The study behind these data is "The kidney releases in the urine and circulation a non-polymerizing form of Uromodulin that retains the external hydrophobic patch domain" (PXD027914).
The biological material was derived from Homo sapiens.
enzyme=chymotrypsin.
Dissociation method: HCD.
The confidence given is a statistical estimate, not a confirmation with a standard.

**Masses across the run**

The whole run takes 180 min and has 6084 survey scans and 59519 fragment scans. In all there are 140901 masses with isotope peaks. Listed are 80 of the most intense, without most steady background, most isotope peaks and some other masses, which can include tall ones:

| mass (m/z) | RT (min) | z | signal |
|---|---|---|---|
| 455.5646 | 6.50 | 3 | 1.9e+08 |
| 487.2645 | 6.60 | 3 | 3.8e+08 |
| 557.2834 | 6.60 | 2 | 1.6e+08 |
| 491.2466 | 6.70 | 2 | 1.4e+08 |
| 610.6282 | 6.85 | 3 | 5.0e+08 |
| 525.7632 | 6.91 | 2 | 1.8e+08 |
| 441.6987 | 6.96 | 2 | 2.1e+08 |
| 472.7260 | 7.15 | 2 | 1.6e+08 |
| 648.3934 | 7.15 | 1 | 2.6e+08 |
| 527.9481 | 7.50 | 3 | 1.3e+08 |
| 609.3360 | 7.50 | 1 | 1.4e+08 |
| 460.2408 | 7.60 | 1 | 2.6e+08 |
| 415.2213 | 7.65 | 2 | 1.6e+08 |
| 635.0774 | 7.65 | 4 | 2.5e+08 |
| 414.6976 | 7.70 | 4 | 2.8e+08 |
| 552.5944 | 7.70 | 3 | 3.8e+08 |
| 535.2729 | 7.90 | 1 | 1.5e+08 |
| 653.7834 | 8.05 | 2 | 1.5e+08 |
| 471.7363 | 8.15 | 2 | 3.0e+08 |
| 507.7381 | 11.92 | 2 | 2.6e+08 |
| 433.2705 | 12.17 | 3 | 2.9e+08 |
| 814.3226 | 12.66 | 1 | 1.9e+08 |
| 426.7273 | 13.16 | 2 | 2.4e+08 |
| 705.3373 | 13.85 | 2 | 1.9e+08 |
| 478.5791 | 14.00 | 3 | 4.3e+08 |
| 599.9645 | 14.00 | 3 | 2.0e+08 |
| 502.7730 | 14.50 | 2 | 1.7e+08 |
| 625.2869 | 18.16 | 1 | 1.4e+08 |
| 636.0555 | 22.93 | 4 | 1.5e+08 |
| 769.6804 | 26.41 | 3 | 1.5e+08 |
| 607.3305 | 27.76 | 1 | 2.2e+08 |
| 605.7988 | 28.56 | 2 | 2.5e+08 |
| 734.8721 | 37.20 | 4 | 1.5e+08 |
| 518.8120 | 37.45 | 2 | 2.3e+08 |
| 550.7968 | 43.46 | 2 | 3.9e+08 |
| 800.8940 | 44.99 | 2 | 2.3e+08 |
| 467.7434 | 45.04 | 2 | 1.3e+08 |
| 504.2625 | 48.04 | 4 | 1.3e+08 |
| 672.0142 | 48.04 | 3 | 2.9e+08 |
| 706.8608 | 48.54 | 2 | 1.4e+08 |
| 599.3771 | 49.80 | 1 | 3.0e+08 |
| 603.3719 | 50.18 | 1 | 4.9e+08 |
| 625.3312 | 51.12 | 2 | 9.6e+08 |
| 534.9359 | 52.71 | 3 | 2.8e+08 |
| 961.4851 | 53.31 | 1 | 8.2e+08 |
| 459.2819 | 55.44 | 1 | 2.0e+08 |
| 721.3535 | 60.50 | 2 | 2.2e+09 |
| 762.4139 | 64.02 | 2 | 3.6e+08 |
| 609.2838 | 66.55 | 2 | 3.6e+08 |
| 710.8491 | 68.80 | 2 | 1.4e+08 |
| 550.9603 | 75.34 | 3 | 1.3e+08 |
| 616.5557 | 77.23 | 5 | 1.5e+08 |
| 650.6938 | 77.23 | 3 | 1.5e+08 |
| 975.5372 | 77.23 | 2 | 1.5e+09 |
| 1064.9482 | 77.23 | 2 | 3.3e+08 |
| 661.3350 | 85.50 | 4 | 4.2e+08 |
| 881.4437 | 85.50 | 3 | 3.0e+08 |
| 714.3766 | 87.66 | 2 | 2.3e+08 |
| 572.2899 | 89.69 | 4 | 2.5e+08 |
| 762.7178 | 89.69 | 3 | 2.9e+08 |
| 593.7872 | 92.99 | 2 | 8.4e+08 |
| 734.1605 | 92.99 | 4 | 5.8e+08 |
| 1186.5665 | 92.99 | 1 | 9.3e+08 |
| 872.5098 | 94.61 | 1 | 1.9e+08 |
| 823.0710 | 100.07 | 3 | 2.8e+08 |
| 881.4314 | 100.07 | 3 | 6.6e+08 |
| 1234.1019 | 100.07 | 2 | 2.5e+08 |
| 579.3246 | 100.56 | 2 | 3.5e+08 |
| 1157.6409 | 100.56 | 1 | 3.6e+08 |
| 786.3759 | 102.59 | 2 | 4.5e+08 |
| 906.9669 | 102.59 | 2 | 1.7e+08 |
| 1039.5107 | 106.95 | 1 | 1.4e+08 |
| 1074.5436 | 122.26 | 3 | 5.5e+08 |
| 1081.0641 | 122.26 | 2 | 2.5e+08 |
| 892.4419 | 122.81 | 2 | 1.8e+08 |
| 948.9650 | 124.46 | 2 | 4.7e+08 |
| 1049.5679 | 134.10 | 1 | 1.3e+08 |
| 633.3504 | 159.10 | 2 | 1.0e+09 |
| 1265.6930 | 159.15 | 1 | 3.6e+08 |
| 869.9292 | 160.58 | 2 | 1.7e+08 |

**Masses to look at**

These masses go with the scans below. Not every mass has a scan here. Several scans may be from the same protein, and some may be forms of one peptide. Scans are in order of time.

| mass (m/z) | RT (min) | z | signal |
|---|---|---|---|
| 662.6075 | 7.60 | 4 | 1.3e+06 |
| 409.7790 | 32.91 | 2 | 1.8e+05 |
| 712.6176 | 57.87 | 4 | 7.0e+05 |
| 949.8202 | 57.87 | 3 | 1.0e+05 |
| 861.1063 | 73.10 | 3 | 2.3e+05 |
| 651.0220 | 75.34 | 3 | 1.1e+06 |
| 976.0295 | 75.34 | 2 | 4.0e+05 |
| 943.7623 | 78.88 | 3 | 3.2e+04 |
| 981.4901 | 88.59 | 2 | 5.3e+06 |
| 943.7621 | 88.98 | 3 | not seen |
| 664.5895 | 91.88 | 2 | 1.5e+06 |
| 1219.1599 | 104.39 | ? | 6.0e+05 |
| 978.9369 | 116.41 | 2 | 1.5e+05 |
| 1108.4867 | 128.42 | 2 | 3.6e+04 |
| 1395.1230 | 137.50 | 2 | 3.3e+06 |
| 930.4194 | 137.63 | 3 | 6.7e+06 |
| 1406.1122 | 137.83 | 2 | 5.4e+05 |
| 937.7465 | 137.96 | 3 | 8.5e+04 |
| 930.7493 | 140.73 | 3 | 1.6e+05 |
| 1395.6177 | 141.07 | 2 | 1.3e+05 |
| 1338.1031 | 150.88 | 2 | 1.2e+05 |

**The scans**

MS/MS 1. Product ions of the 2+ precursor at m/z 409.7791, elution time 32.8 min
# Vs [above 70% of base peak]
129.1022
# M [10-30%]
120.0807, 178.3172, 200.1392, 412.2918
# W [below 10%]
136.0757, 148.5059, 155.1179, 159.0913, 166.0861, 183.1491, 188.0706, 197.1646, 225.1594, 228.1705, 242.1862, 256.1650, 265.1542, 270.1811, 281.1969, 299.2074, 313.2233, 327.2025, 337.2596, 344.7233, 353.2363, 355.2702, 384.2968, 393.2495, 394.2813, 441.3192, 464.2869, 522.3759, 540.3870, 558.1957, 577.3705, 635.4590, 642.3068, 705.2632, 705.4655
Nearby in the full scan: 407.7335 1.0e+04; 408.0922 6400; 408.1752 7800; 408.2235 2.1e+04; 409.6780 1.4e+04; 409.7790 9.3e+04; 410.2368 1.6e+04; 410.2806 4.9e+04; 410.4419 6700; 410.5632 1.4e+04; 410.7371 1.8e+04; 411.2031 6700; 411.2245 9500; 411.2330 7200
Sequences that fit: {"LKIAKVF": 0.99}
Protein: Chymotrypsinogen A (P00766, Bos taurus) (or a close relative), a common contaminant
Assignments: [(120.08, "imm(F)"), (166.09, "y1"), (225.16, "b2-NH3"), (242.19, "b2"), (265.15, "y2"), (299.21, "internal-AKV"), (313.22, "internal-KIA"), (337.26, "b3-H2O"), (344.72, "y6-NH3²⁺"), (353.24, "y6²⁺"), (355.27, "b3"), (393.25, "y3"), (412.29, "internal-IAKV"), (441.32, "internal-KIAK"), (464.29, "y4"), (577.37, "y5"), (635.46, "b6-H2O"), (705.47, "y6")]

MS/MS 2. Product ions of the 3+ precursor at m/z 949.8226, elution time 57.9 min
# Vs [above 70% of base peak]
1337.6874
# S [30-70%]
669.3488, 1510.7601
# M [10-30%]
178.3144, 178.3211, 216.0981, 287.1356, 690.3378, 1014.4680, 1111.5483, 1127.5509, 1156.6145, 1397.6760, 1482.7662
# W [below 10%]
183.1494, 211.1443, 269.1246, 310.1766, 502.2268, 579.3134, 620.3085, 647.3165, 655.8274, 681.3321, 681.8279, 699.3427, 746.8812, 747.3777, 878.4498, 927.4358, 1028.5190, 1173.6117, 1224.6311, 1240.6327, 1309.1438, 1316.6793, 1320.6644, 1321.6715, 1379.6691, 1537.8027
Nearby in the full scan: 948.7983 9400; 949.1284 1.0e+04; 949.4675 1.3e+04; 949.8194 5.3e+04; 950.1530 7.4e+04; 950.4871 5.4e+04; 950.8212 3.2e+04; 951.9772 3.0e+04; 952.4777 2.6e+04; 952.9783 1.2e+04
Sequences that fit: {"TNANTPDRLQQASLPLLSNTNC(+57.02)KKY": 0.99}
Protein: Chymotrypsinogen A (P00766, Bos taurus), a common contaminant
Assignments: [(183.15, "internal-LP-CO"), (211.14, "internal-LP"), (216.10, "b2"), (269.12, "b3-H2O"), (287.14, "b3"), (310.18, "y2"), (502.23, "b5"), (620.31, "b11²⁺"), (647.32, "b12-NH3²⁺"), (655.83, "b12²⁺"), (669.35, "y11²⁺"), (690.34, "b13-H2O²⁺"), (699.34, "b13²⁺"), (746.88, "b14-H2O²⁺"), (747.38, "b14-NH3²⁺"), (927.44, "y7"), (1014.47, "y8"), (1111.55, "b10"), (1127.55, "y9"), (1173.61, "y20²⁺"), (1240.63, "y10"), (1316.68, "y23²⁺"), (1320.66, "y11-NH3"), (1321.67, "y11-NH3 13C"), (1337.69, "y11"), (1379.67, "b13-H2O"), (1397.68, "b13"), (1482.77, "a14"), (1510.76, "b14"), (1537.80, "y13")]

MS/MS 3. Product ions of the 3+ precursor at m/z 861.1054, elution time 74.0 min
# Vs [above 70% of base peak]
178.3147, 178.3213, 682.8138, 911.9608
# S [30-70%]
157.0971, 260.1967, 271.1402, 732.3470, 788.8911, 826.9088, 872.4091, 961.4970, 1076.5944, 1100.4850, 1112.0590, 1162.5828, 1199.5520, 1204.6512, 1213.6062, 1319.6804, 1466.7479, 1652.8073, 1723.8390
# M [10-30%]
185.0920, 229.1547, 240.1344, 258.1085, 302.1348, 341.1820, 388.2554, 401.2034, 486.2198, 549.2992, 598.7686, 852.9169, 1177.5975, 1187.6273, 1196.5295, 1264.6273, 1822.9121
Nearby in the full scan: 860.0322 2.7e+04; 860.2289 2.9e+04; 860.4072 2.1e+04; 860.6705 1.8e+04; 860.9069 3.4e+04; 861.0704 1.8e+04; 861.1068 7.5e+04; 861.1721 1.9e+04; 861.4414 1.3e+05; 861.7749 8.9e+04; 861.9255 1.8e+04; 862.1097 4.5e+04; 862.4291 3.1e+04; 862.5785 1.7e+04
Sequences that fit: {"GVTTSDVVVAGEFDQGSSSEKIQKL": 0.99}
Protein: Chymotrypsinogen A (P00766, Bos taurus), a common contaminant
Assignments: [(157.10, "b2"), (240.13, "b3-H2O"), (258.11, "internal-AGE"), (260.20, "y2"), (302.13, "internal-SDV"), (341.18, "b4-H2O"), (388.26, "y3"), (401.20, "internal-SDVV"), (826.91, "y15²⁺"), (911.96, "y17²⁺"), (961.50, "y18²⁺"), (1076.59, "y10"), (1112.06, "y21²⁺"), (1162.58, "y22²⁺"), (1187.63, "y11-NH3"), (1204.65, "y11"), (1319.68, "y12"), (1466.75, "y13"), (1652.81, "y15"), (1723.84, "y16"), (1822.91, "y17")]

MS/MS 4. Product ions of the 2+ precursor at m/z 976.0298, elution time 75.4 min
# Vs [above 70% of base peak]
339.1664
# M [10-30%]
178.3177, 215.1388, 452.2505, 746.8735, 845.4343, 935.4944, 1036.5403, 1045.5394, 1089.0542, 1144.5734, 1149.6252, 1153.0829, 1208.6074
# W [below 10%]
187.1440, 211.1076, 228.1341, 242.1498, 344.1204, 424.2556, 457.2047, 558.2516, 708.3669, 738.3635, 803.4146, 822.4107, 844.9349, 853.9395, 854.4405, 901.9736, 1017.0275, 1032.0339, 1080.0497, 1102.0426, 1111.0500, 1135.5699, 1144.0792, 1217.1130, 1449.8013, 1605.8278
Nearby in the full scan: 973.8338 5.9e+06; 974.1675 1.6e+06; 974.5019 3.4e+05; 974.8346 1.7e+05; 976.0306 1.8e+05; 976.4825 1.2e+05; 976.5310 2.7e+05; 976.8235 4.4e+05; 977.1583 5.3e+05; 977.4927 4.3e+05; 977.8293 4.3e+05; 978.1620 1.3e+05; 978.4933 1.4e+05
Sequences that fit: {"KNSKYNSLTINNDITLL": 0.90}
Protein: Chymotrypsinogen A (P00766, Bos taurus), a common contaminant
Assignments: [(344.12, "internal-NND"), (457.20, "internal-INND"), (738.36, "b13-NH3²⁺"), (746.87, "b13²⁺"), (803.41, "b14²⁺"), (822.41, "b7"), (844.93, "b15-H2O²⁺"), (845.43, "b15-H2O²⁺ 13C"), (853.94, "b15²⁺"), (854.44, "b15²⁺ 13C"), (901.97, "b16-NH3²⁺"), (935.49, "b8"), (1036.54, "b9"), (1149.63, "b10"), (1605.83, "b14")]

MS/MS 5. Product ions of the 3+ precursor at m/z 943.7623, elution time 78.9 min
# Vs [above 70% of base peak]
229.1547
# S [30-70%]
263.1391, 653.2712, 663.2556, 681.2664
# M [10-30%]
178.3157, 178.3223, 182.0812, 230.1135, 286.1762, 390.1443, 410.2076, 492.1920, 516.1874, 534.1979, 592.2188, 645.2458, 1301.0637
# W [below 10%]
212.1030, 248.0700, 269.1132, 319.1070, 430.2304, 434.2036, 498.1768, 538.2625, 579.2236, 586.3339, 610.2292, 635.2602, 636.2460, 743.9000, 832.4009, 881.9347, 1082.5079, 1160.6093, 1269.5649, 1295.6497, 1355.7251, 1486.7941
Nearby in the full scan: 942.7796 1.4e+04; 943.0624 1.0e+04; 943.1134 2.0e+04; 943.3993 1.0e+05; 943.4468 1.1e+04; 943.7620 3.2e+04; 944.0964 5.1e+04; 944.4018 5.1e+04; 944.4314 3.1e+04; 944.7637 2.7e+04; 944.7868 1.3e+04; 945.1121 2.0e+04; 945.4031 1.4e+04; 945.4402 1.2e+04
Sequences that fit: {"WGTKIKDAM(+15.99)IC(+57.02)AGASGVSSC(+57.02)MGDSGGPL": 0.90}
Protein: Chymotrypsinogen A (P00766, Bos taurus), a common contaminant
Assignments: [(212.10, "internal-GGP"), (229.15, "y2"), (286.18, "y3"), (430.23, "y5"), (492.19, "internal-AM(+15.99)IC(+57.02)"), (586.33, "b5"), (832.40, "b16²⁺"), (881.93, "b17²⁺"), (1160.61, "b10"), (1301.06, "b26²⁺")]

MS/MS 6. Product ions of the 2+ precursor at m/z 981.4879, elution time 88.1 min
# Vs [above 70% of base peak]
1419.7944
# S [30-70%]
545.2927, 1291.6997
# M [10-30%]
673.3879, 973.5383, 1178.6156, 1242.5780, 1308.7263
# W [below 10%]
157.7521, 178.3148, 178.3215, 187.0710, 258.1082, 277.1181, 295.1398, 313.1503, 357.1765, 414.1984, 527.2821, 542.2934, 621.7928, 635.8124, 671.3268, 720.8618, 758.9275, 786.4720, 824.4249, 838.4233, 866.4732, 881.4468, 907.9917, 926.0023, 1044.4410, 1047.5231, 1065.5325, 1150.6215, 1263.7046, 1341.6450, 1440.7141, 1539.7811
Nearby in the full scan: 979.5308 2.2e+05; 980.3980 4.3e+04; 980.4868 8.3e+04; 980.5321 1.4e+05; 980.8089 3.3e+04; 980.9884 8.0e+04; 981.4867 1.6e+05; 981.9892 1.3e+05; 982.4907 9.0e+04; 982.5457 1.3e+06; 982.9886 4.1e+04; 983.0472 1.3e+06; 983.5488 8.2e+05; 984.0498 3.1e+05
Sequences that fit: {"VVTAAHCGVTTSDVVVAGEF": 0.90}
Protein: Chymotrypsinogen A (P00766, Bos taurus), a common contaminant
Assignments: [(277.12, "y2-H2O"), (621.79, "b13²⁺"), (671.33, "b14²⁺"), (720.86, "b15²⁺"), (838.42, "b9"), (1242.58, "b13"), (1341.65, "b14"), (1440.71, "b15"), (1539.78, "b16")]

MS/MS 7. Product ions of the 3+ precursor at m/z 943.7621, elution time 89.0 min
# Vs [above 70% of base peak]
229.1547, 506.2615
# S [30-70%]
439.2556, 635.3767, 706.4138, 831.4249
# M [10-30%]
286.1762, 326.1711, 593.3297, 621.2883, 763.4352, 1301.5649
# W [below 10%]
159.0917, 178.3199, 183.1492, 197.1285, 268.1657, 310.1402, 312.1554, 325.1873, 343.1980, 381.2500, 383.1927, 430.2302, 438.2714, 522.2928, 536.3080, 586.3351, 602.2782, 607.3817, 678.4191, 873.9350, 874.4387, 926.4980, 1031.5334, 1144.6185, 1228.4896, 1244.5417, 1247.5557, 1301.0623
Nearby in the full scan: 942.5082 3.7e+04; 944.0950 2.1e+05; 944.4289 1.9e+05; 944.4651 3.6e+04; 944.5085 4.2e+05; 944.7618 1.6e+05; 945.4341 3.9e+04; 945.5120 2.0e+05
Same precursor as scan 5, but 10 min later. A modification may sit on another residue here, which would move the fragments between the two sites. Recurring here: scan 5's b5, b26²⁺, y2, y3 and y5.
Sequences that fit: {"WGTKIKDAMIC(+57.02)AGASGVSSC(+57.02)M(+15.99)GDSGGPL": 0.90}
Protein: Chymotrypsinogen A (P00766, Bos taurus), a common contaminant
Assignments: [(159.09, "imm(W)"), (229.15, "y2"), (268.17, "y3-H2O"), (286.18, "y3"), (325.19, "y4-H2O"), (343.20, "y4"), (430.23, "y5"), (586.34, "b5"), (602.28, "y7"), (873.94, "b17²⁺"), (874.44, "b17²⁺ 13C"), (1031.53, "b9"), (1144.62, "b10"), (1301.06, "b26²⁺"), (1301.56, "b26²⁺ 13C")]

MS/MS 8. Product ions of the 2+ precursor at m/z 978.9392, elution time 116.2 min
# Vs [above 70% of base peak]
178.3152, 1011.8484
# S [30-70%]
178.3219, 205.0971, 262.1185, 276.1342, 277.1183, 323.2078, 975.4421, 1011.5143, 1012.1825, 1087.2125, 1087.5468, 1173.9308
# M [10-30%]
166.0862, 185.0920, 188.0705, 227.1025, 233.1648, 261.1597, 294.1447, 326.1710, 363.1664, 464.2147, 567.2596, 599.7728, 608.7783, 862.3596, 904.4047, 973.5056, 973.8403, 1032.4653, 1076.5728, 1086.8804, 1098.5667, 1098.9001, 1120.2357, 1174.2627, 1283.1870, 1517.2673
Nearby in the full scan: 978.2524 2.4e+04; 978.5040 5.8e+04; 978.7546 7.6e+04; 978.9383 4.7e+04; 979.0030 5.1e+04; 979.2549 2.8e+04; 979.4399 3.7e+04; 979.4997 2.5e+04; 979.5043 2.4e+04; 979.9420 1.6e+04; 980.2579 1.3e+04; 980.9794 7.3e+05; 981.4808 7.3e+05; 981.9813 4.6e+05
Sequences that fit: {"LPSASDDFAAGTTC(+57.02)VTTGW": 0.90}
Protein: Chymotrypsinogen A (P00766, Bos taurus), a common contaminant
Assignments: [(205.10, "y1"), (262.12, "y2"), (363.17, "y3"), (464.21, "y4"), (904.40, "b9"), (975.44, "b10"), (1032.47, "b11")]

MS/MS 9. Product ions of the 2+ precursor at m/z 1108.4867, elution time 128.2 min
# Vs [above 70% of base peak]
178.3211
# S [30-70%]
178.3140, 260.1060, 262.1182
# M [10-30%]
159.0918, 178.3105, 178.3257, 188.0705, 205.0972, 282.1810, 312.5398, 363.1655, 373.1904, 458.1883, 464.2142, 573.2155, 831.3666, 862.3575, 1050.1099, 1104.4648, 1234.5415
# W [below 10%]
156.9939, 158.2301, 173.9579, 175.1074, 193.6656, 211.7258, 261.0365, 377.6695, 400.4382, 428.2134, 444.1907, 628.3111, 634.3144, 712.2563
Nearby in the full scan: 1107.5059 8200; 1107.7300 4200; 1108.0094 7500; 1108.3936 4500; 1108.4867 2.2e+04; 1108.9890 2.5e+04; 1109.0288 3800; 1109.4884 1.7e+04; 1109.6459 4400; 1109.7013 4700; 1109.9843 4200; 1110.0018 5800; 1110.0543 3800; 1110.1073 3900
Against scan 8, the neutral mass is about 259.09 Da heavier. Shared peaks include scan 8's y1, y2, y3 and y4. Moved by the same mass: scan 8's b10 to 1234.54 (b12 here).
Sequences that fit: {"VC(+57.02)LPSASDDFAAGTTC(+57.02)VTTGW": 0.90}
Protein: Chymotrypsinogen A (P00766, Bos taurus), a common contaminant
Assignments: [(159.09, "imm(W)"), (205.10, "y1"), (260.11, "b2"), (262.12, "y2"), (363.17, "y3"), (373.19, "b3"), (458.19, "internal-PSASD"), (464.21, "y4"), (573.22, "internal-PSASDD"), (628.31, "b6"), (1234.54, "b12")]

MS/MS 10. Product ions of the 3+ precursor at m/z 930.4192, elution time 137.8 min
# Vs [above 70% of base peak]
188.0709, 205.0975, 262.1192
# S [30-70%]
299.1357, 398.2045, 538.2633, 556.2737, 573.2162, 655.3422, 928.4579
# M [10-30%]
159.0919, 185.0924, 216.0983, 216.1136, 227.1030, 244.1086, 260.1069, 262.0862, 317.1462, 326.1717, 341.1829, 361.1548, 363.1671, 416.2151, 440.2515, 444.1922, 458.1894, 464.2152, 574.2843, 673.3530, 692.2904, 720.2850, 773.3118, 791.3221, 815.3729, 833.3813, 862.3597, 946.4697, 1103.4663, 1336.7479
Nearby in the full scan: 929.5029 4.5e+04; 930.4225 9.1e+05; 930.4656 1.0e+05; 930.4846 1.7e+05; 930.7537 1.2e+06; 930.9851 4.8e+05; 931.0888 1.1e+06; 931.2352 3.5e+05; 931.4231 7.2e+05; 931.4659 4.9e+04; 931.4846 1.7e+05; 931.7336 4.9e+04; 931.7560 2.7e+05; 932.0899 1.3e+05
Against scan 9, this peptide measures about 573.28 Da heavier. Shared peaks include that scan's y1, y2, y3 and y4. Shifted by that mass: scan 9's b2 to 833.38 (b8 here), b3 to 946.47 (b9 here).
Sequences that fit: {"SQTVSAVC(+57.02)LPSASDDFAAGTTC(+57.02)VTTGW": 0.90}
Protein: Chymotrypsinogen A (P00766, Bos taurus), a common contaminant
Assignments: [(159.09, "imm(W)"), (185.09, "internal-PS"), (205.10, "y1"), (216.10, "b2"), (244.11, "y2-H2O"), (260.11, "internal-VC(+57.02)"), (262.09, "internal-TC(+57.02)"), (262.12, "y2"), (299.14, "b3-H2O"), (317.15, "b3"), (361.15, "internal-TC(+57.02)V"), (363.17, "y3"), (398.20, "b4-H2O"), (416.22, "b4"), (458.19, "internal-PSASD"), (464.22, "y4"), (556.27, "b6-H2O"), (573.22, "internal-PSASDD"), (574.28, "b6"), (655.34, "b7-H2O"), (673.35, "b7"), (815.37, "b8-H2O"), (833.38, "b8"), (928.46, "b9-H2O"), (946.47, "b9")]

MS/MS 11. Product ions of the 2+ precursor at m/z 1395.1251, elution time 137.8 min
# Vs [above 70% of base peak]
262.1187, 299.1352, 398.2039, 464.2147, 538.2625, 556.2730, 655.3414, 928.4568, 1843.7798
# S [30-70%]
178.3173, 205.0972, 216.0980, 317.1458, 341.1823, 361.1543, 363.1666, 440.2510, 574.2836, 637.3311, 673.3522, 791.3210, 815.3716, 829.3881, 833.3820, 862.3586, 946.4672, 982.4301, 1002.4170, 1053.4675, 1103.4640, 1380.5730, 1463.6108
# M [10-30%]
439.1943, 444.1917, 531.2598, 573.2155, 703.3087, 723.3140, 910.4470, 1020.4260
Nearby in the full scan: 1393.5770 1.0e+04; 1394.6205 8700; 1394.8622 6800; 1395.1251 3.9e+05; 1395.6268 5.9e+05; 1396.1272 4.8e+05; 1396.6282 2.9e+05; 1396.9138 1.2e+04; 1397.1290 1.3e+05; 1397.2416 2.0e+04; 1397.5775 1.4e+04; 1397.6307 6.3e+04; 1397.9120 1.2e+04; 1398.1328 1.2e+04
The same neutral mass as scan 10, at another charge and at about the same time. Shared peaks include scan 10's b6, b7, b8, b9, y1, y2, y3 and y4.
Sequences that fit: {"SQTVSAVC(+57.02)LPSASDDFAAGTTC(+57.02)VTTGW": 0.99}
Protein: Chymotrypsinogen A (P00766, Bos taurus), a common contaminant
Assignments: [(205.10, "y1"), (216.10, "b2"), (262.12, "y2"), (299.14, "b3-H2O"), (317.15, "b3"), (361.15, "internal-TC(+57.02)V"), (363.17, "y3"), (398.20, "b4-H2O"), (464.21, "y4"), (556.27, "b6-H2O"), (573.22, "internal-PSASDD"), (574.28, "b6"), (655.34, "b7-H2O"), (673.35, "b7"), (723.31, "y6"), (815.37, "b8-H2O"), (833.38, "b8"), (928.46, "b9-H2O"), (946.47, "b9"), (982.43, "y9"), (1053.47, "y10"), (1843.78, "y18")]

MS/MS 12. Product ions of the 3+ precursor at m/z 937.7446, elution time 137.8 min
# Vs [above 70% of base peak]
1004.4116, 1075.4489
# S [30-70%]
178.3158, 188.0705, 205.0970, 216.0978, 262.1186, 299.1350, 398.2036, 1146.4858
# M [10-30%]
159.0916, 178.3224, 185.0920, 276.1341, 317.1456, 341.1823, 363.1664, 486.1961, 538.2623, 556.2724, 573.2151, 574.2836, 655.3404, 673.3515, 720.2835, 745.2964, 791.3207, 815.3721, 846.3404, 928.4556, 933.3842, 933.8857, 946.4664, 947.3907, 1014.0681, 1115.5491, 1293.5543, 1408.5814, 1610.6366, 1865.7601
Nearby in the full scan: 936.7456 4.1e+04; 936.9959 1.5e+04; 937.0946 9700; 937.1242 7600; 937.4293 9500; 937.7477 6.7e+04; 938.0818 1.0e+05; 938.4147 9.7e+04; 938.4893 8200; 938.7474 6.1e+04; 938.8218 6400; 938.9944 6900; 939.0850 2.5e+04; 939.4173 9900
Sequences that fit: not identified

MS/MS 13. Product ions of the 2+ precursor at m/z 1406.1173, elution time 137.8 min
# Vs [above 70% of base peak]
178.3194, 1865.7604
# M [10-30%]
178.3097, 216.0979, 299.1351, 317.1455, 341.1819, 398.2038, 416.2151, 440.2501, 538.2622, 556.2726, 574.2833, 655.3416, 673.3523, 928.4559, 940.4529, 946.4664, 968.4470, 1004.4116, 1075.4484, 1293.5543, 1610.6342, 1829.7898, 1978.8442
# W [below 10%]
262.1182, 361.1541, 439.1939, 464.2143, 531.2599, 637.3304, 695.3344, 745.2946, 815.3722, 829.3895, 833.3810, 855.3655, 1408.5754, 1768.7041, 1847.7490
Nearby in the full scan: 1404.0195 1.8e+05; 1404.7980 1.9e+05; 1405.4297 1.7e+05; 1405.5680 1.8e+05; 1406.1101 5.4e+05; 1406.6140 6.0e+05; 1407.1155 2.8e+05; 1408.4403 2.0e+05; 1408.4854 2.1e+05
Sequences that fit: not identified

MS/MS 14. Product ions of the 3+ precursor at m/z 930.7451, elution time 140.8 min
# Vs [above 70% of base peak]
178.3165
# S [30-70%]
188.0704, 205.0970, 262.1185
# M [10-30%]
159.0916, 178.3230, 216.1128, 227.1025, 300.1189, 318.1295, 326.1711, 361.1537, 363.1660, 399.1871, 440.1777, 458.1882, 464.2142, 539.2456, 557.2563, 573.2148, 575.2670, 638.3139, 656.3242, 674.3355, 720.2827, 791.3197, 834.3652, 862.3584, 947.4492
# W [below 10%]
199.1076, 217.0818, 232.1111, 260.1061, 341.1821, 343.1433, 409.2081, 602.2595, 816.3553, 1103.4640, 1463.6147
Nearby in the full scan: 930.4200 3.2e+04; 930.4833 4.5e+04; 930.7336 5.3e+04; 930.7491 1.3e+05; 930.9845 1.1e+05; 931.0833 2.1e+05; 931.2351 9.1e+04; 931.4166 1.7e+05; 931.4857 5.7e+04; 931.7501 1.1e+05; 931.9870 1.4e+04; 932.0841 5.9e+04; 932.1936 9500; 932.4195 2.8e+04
Compared with scan 10, the neutral mass is about 0.98 Da heavier. Recurring here: that scan's y1, y2, y3 and y4. Shifted by that mass: that scan's b2 to 217.08, b3 to 318.13, b6 to 575.27, b7 to 674.34, b8 to 834.37.
Sequences that fit: {"SQ(+0.98)TVSAVC(+57.02)LPSASDDFAAGTTC(+57.02)VTTGW": 0.85}
Protein: Chymotrypsinogen A (P00766, Bos taurus), a common contaminant
Assignments: [(159.09, "imm(W)"), (205.10, "y1"), (217.08, "b2"), (232.11, "internal-VC(+57.02)-CO"), (260.11, "internal-VC(+57.02)"), (262.12, "y2"), (300.12, "b3-H2O"), (318.13, "b3"), (343.14, "internal-TC(+57.02)V-H2O"), (361.15, "internal-TC(+57.02)V"), (363.17, "y3"), (399.19, "b4-H2O"), (458.19, "internal-PSASD"), (464.21, "y4"), (557.26, "b6-H2O"), (573.21, "internal-PSASDD"), (575.27, "b6"), (656.32, "b7-H2O"), (674.34, "b7"), (816.36, "b8-H2O"), (834.37, "b8"), (947.45, "b9")]

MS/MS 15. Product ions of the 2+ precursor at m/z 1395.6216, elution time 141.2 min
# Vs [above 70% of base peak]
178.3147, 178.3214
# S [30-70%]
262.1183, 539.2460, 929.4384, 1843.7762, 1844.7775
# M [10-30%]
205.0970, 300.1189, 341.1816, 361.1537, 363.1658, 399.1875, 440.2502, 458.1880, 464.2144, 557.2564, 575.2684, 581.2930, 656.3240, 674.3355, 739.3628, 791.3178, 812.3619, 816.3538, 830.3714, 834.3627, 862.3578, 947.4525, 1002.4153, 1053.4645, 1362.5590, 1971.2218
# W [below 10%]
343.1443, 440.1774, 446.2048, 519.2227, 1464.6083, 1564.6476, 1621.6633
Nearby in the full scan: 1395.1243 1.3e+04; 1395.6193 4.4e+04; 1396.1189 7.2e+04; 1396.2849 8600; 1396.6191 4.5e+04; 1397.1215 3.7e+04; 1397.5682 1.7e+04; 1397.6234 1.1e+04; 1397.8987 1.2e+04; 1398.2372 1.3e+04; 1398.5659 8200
The same neutral mass as scan 14, at another charge and at about the same time. Recurring here: that scan's b6, b7, b8, b9, y1, y2, y3 and y4.
Sequences that fit: {"SQ(+0.98)TVSAVC(+57.02)LPSASDDFAAGTTC(+57.02)VTTGW": 0.85}
Protein: Chymotrypsinogen A (P00766, Bos taurus), a common contaminant
Assignments: [(205.10, "y1"), (262.12, "y2"), (300.12, "b3-H2O"), (343.14, "internal-TC(+57.02)V-H2O"), (361.15, "internal-TC(+57.02)V"), (363.17, "y3"), (399.19, "b4-H2O"), (446.20, "y4-H2O"), (458.19, "internal-PSASD"), (464.21, "y4"), (557.26, "b6-H2O"), (575.27, "b6"), (656.32, "b7-H2O"), (674.34, "b7"), (816.35, "b8-H2O"), (834.36, "b8"), (929.44, "b9-H2O"), (947.45, "b9"), (1053.46, "y10"), (1843.78, "y18"), (1844.78, "y18 13C")]

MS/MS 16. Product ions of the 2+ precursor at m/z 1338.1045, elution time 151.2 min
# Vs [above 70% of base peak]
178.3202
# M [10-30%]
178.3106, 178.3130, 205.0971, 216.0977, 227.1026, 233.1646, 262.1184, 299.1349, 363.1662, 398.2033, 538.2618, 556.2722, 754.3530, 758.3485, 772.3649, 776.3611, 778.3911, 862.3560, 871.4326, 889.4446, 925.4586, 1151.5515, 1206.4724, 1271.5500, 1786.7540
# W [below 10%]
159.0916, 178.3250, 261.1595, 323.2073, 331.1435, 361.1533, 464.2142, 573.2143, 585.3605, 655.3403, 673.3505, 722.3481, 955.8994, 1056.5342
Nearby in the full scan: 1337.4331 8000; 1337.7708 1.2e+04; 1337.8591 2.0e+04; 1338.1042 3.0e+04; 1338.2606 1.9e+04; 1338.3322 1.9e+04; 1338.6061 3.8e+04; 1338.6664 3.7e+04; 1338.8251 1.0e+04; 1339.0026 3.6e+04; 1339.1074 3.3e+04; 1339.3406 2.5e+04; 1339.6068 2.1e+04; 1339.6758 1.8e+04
Against scan 11, this peptide measures about 114.04 Da lighter. Shared peaks include scan 11's b2, b7, y1, y2, y3 and y4.
Sequences that fit: {"SQTVSAVCLPSASDDFAAGTTCVTTGW": 0.90}
Protein: Chymotrypsinogen A (P00766, Bos taurus), a common contaminant
Assignments: [(159.09, "imm(W)"), (205.10, "y1"), (216.10, "b2"), (262.12, "y2"), (299.13, "b3-H2O"), (361.15, "internal-SAVC"), (363.17, "y3"), (398.20, "b4-H2O"), (464.21, "y4"), (556.27, "b6-H2O"), (573.21, "internal-PSASDD"), (655.34, "b7-H2O"), (673.35, "b7"), (758.35, "b8-H2O"), (776.36, "b8"), (871.43, "b9-H2O"), (889.44, "b9"), (1786.75, "y18")]

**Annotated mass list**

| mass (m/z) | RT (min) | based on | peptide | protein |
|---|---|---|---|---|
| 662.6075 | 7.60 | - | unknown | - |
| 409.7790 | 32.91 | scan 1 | LKIAKVF | Chymotrypsinogen A (P00766) of Bos taurus (or a close relative), a contaminant |
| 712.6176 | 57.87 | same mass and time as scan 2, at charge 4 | TNANTPDRLQQASLPLLSNTNC(+57.02)KKY | Chymotrypsinogen A (P00766) of Bos taurus, a contaminant |
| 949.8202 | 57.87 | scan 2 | TNANTPDRLQQASLPLLSNTNC(+57.02)KKY | Chymotrypsinogen A (P00766) of Bos taurus, a contaminant |
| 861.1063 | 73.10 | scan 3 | GVTTSDVVVAGEFDQGSSSEKIQKL | Chymotrypsinogen A (P00766) of Bos taurus, a contaminant |
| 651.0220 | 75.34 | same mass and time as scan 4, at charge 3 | KNSKYNSLTINNDITLL | Chymotrypsinogen A (P00766) of Bos taurus, a contaminant |
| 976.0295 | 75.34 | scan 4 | KNSKYNSLTINNDITLL | Chymotrypsinogen A (P00766) of Bos taurus, a contaminant |
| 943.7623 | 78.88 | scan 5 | WGTKIKDAM(+15.99)IC(+57.02)AGASGVSSC(+57.02)MGDSGGPL | Chymotrypsinogen A (P00766) of Bos taurus, a contaminant |
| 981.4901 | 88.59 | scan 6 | VVTAAHCGVTTSDVVVAGEF | Chymotrypsinogen A (P00766) of Bos taurus, a contaminant |
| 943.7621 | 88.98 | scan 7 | WGTKIKDAMIC(+57.02)AGASGVSSC(+57.02)M(+15.99)GDSGGPL | Chymotrypsinogen A (P00766) of Bos taurus, a contaminant |
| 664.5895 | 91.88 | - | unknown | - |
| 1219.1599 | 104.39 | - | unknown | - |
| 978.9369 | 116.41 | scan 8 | LPSASDDFAAGTTC(+57.02)VTTGW | Chymotrypsinogen A (P00766) of Bos taurus, a contaminant |
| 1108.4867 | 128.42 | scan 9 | VC(+57.02)LPSASDDFAAGTTC(+57.02)VTTGW | Chymotrypsinogen A (P00766) of Bos taurus, a contaminant |
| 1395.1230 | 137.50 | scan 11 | SQTVSAVC(+57.02)LPSASDDFAAGTTC(+57.02)VTTGW | Chymotrypsinogen A (P00766) of Bos taurus, a contaminant |
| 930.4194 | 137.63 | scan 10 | SQTVSAVC(+57.02)LPSASDDFAAGTTC(+57.02)VTTGW | Chymotrypsinogen A (P00766) of Bos taurus, a contaminant |
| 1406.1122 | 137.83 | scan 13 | unknown | - |
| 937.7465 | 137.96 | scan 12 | unknown | - |
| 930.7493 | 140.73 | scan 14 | SQ(+0.98)TVSAVC(+57.02)LPSASDDFAAGTTC(+57.02)VTTGW | Chymotrypsinogen A (P00766) of Bos taurus, a contaminant |
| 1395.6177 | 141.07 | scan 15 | SQ(+0.98)TVSAVC(+57.02)LPSASDDFAAGTTC(+57.02)VTTGW | Chymotrypsinogen A (P00766) of Bos taurus, a contaminant |
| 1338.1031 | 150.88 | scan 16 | SQTVSAVCLPSASDDFAAGTTCVTTGW | Chymotrypsinogen A (P00766) of Bos taurus, a contaminant |

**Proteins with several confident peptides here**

- Scans 1, 2, 3, 4, 5, 6, 7, 8, 9, 10, 11, 14, 15 and 16: 9 peptides of Chymotrypsinogen A (P00766, Bos taurus), a common contaminant. These scans cover residues 52-106, 115-141 and 147-199 of its 245 residues. 1 of the peptides could also come from a close relative.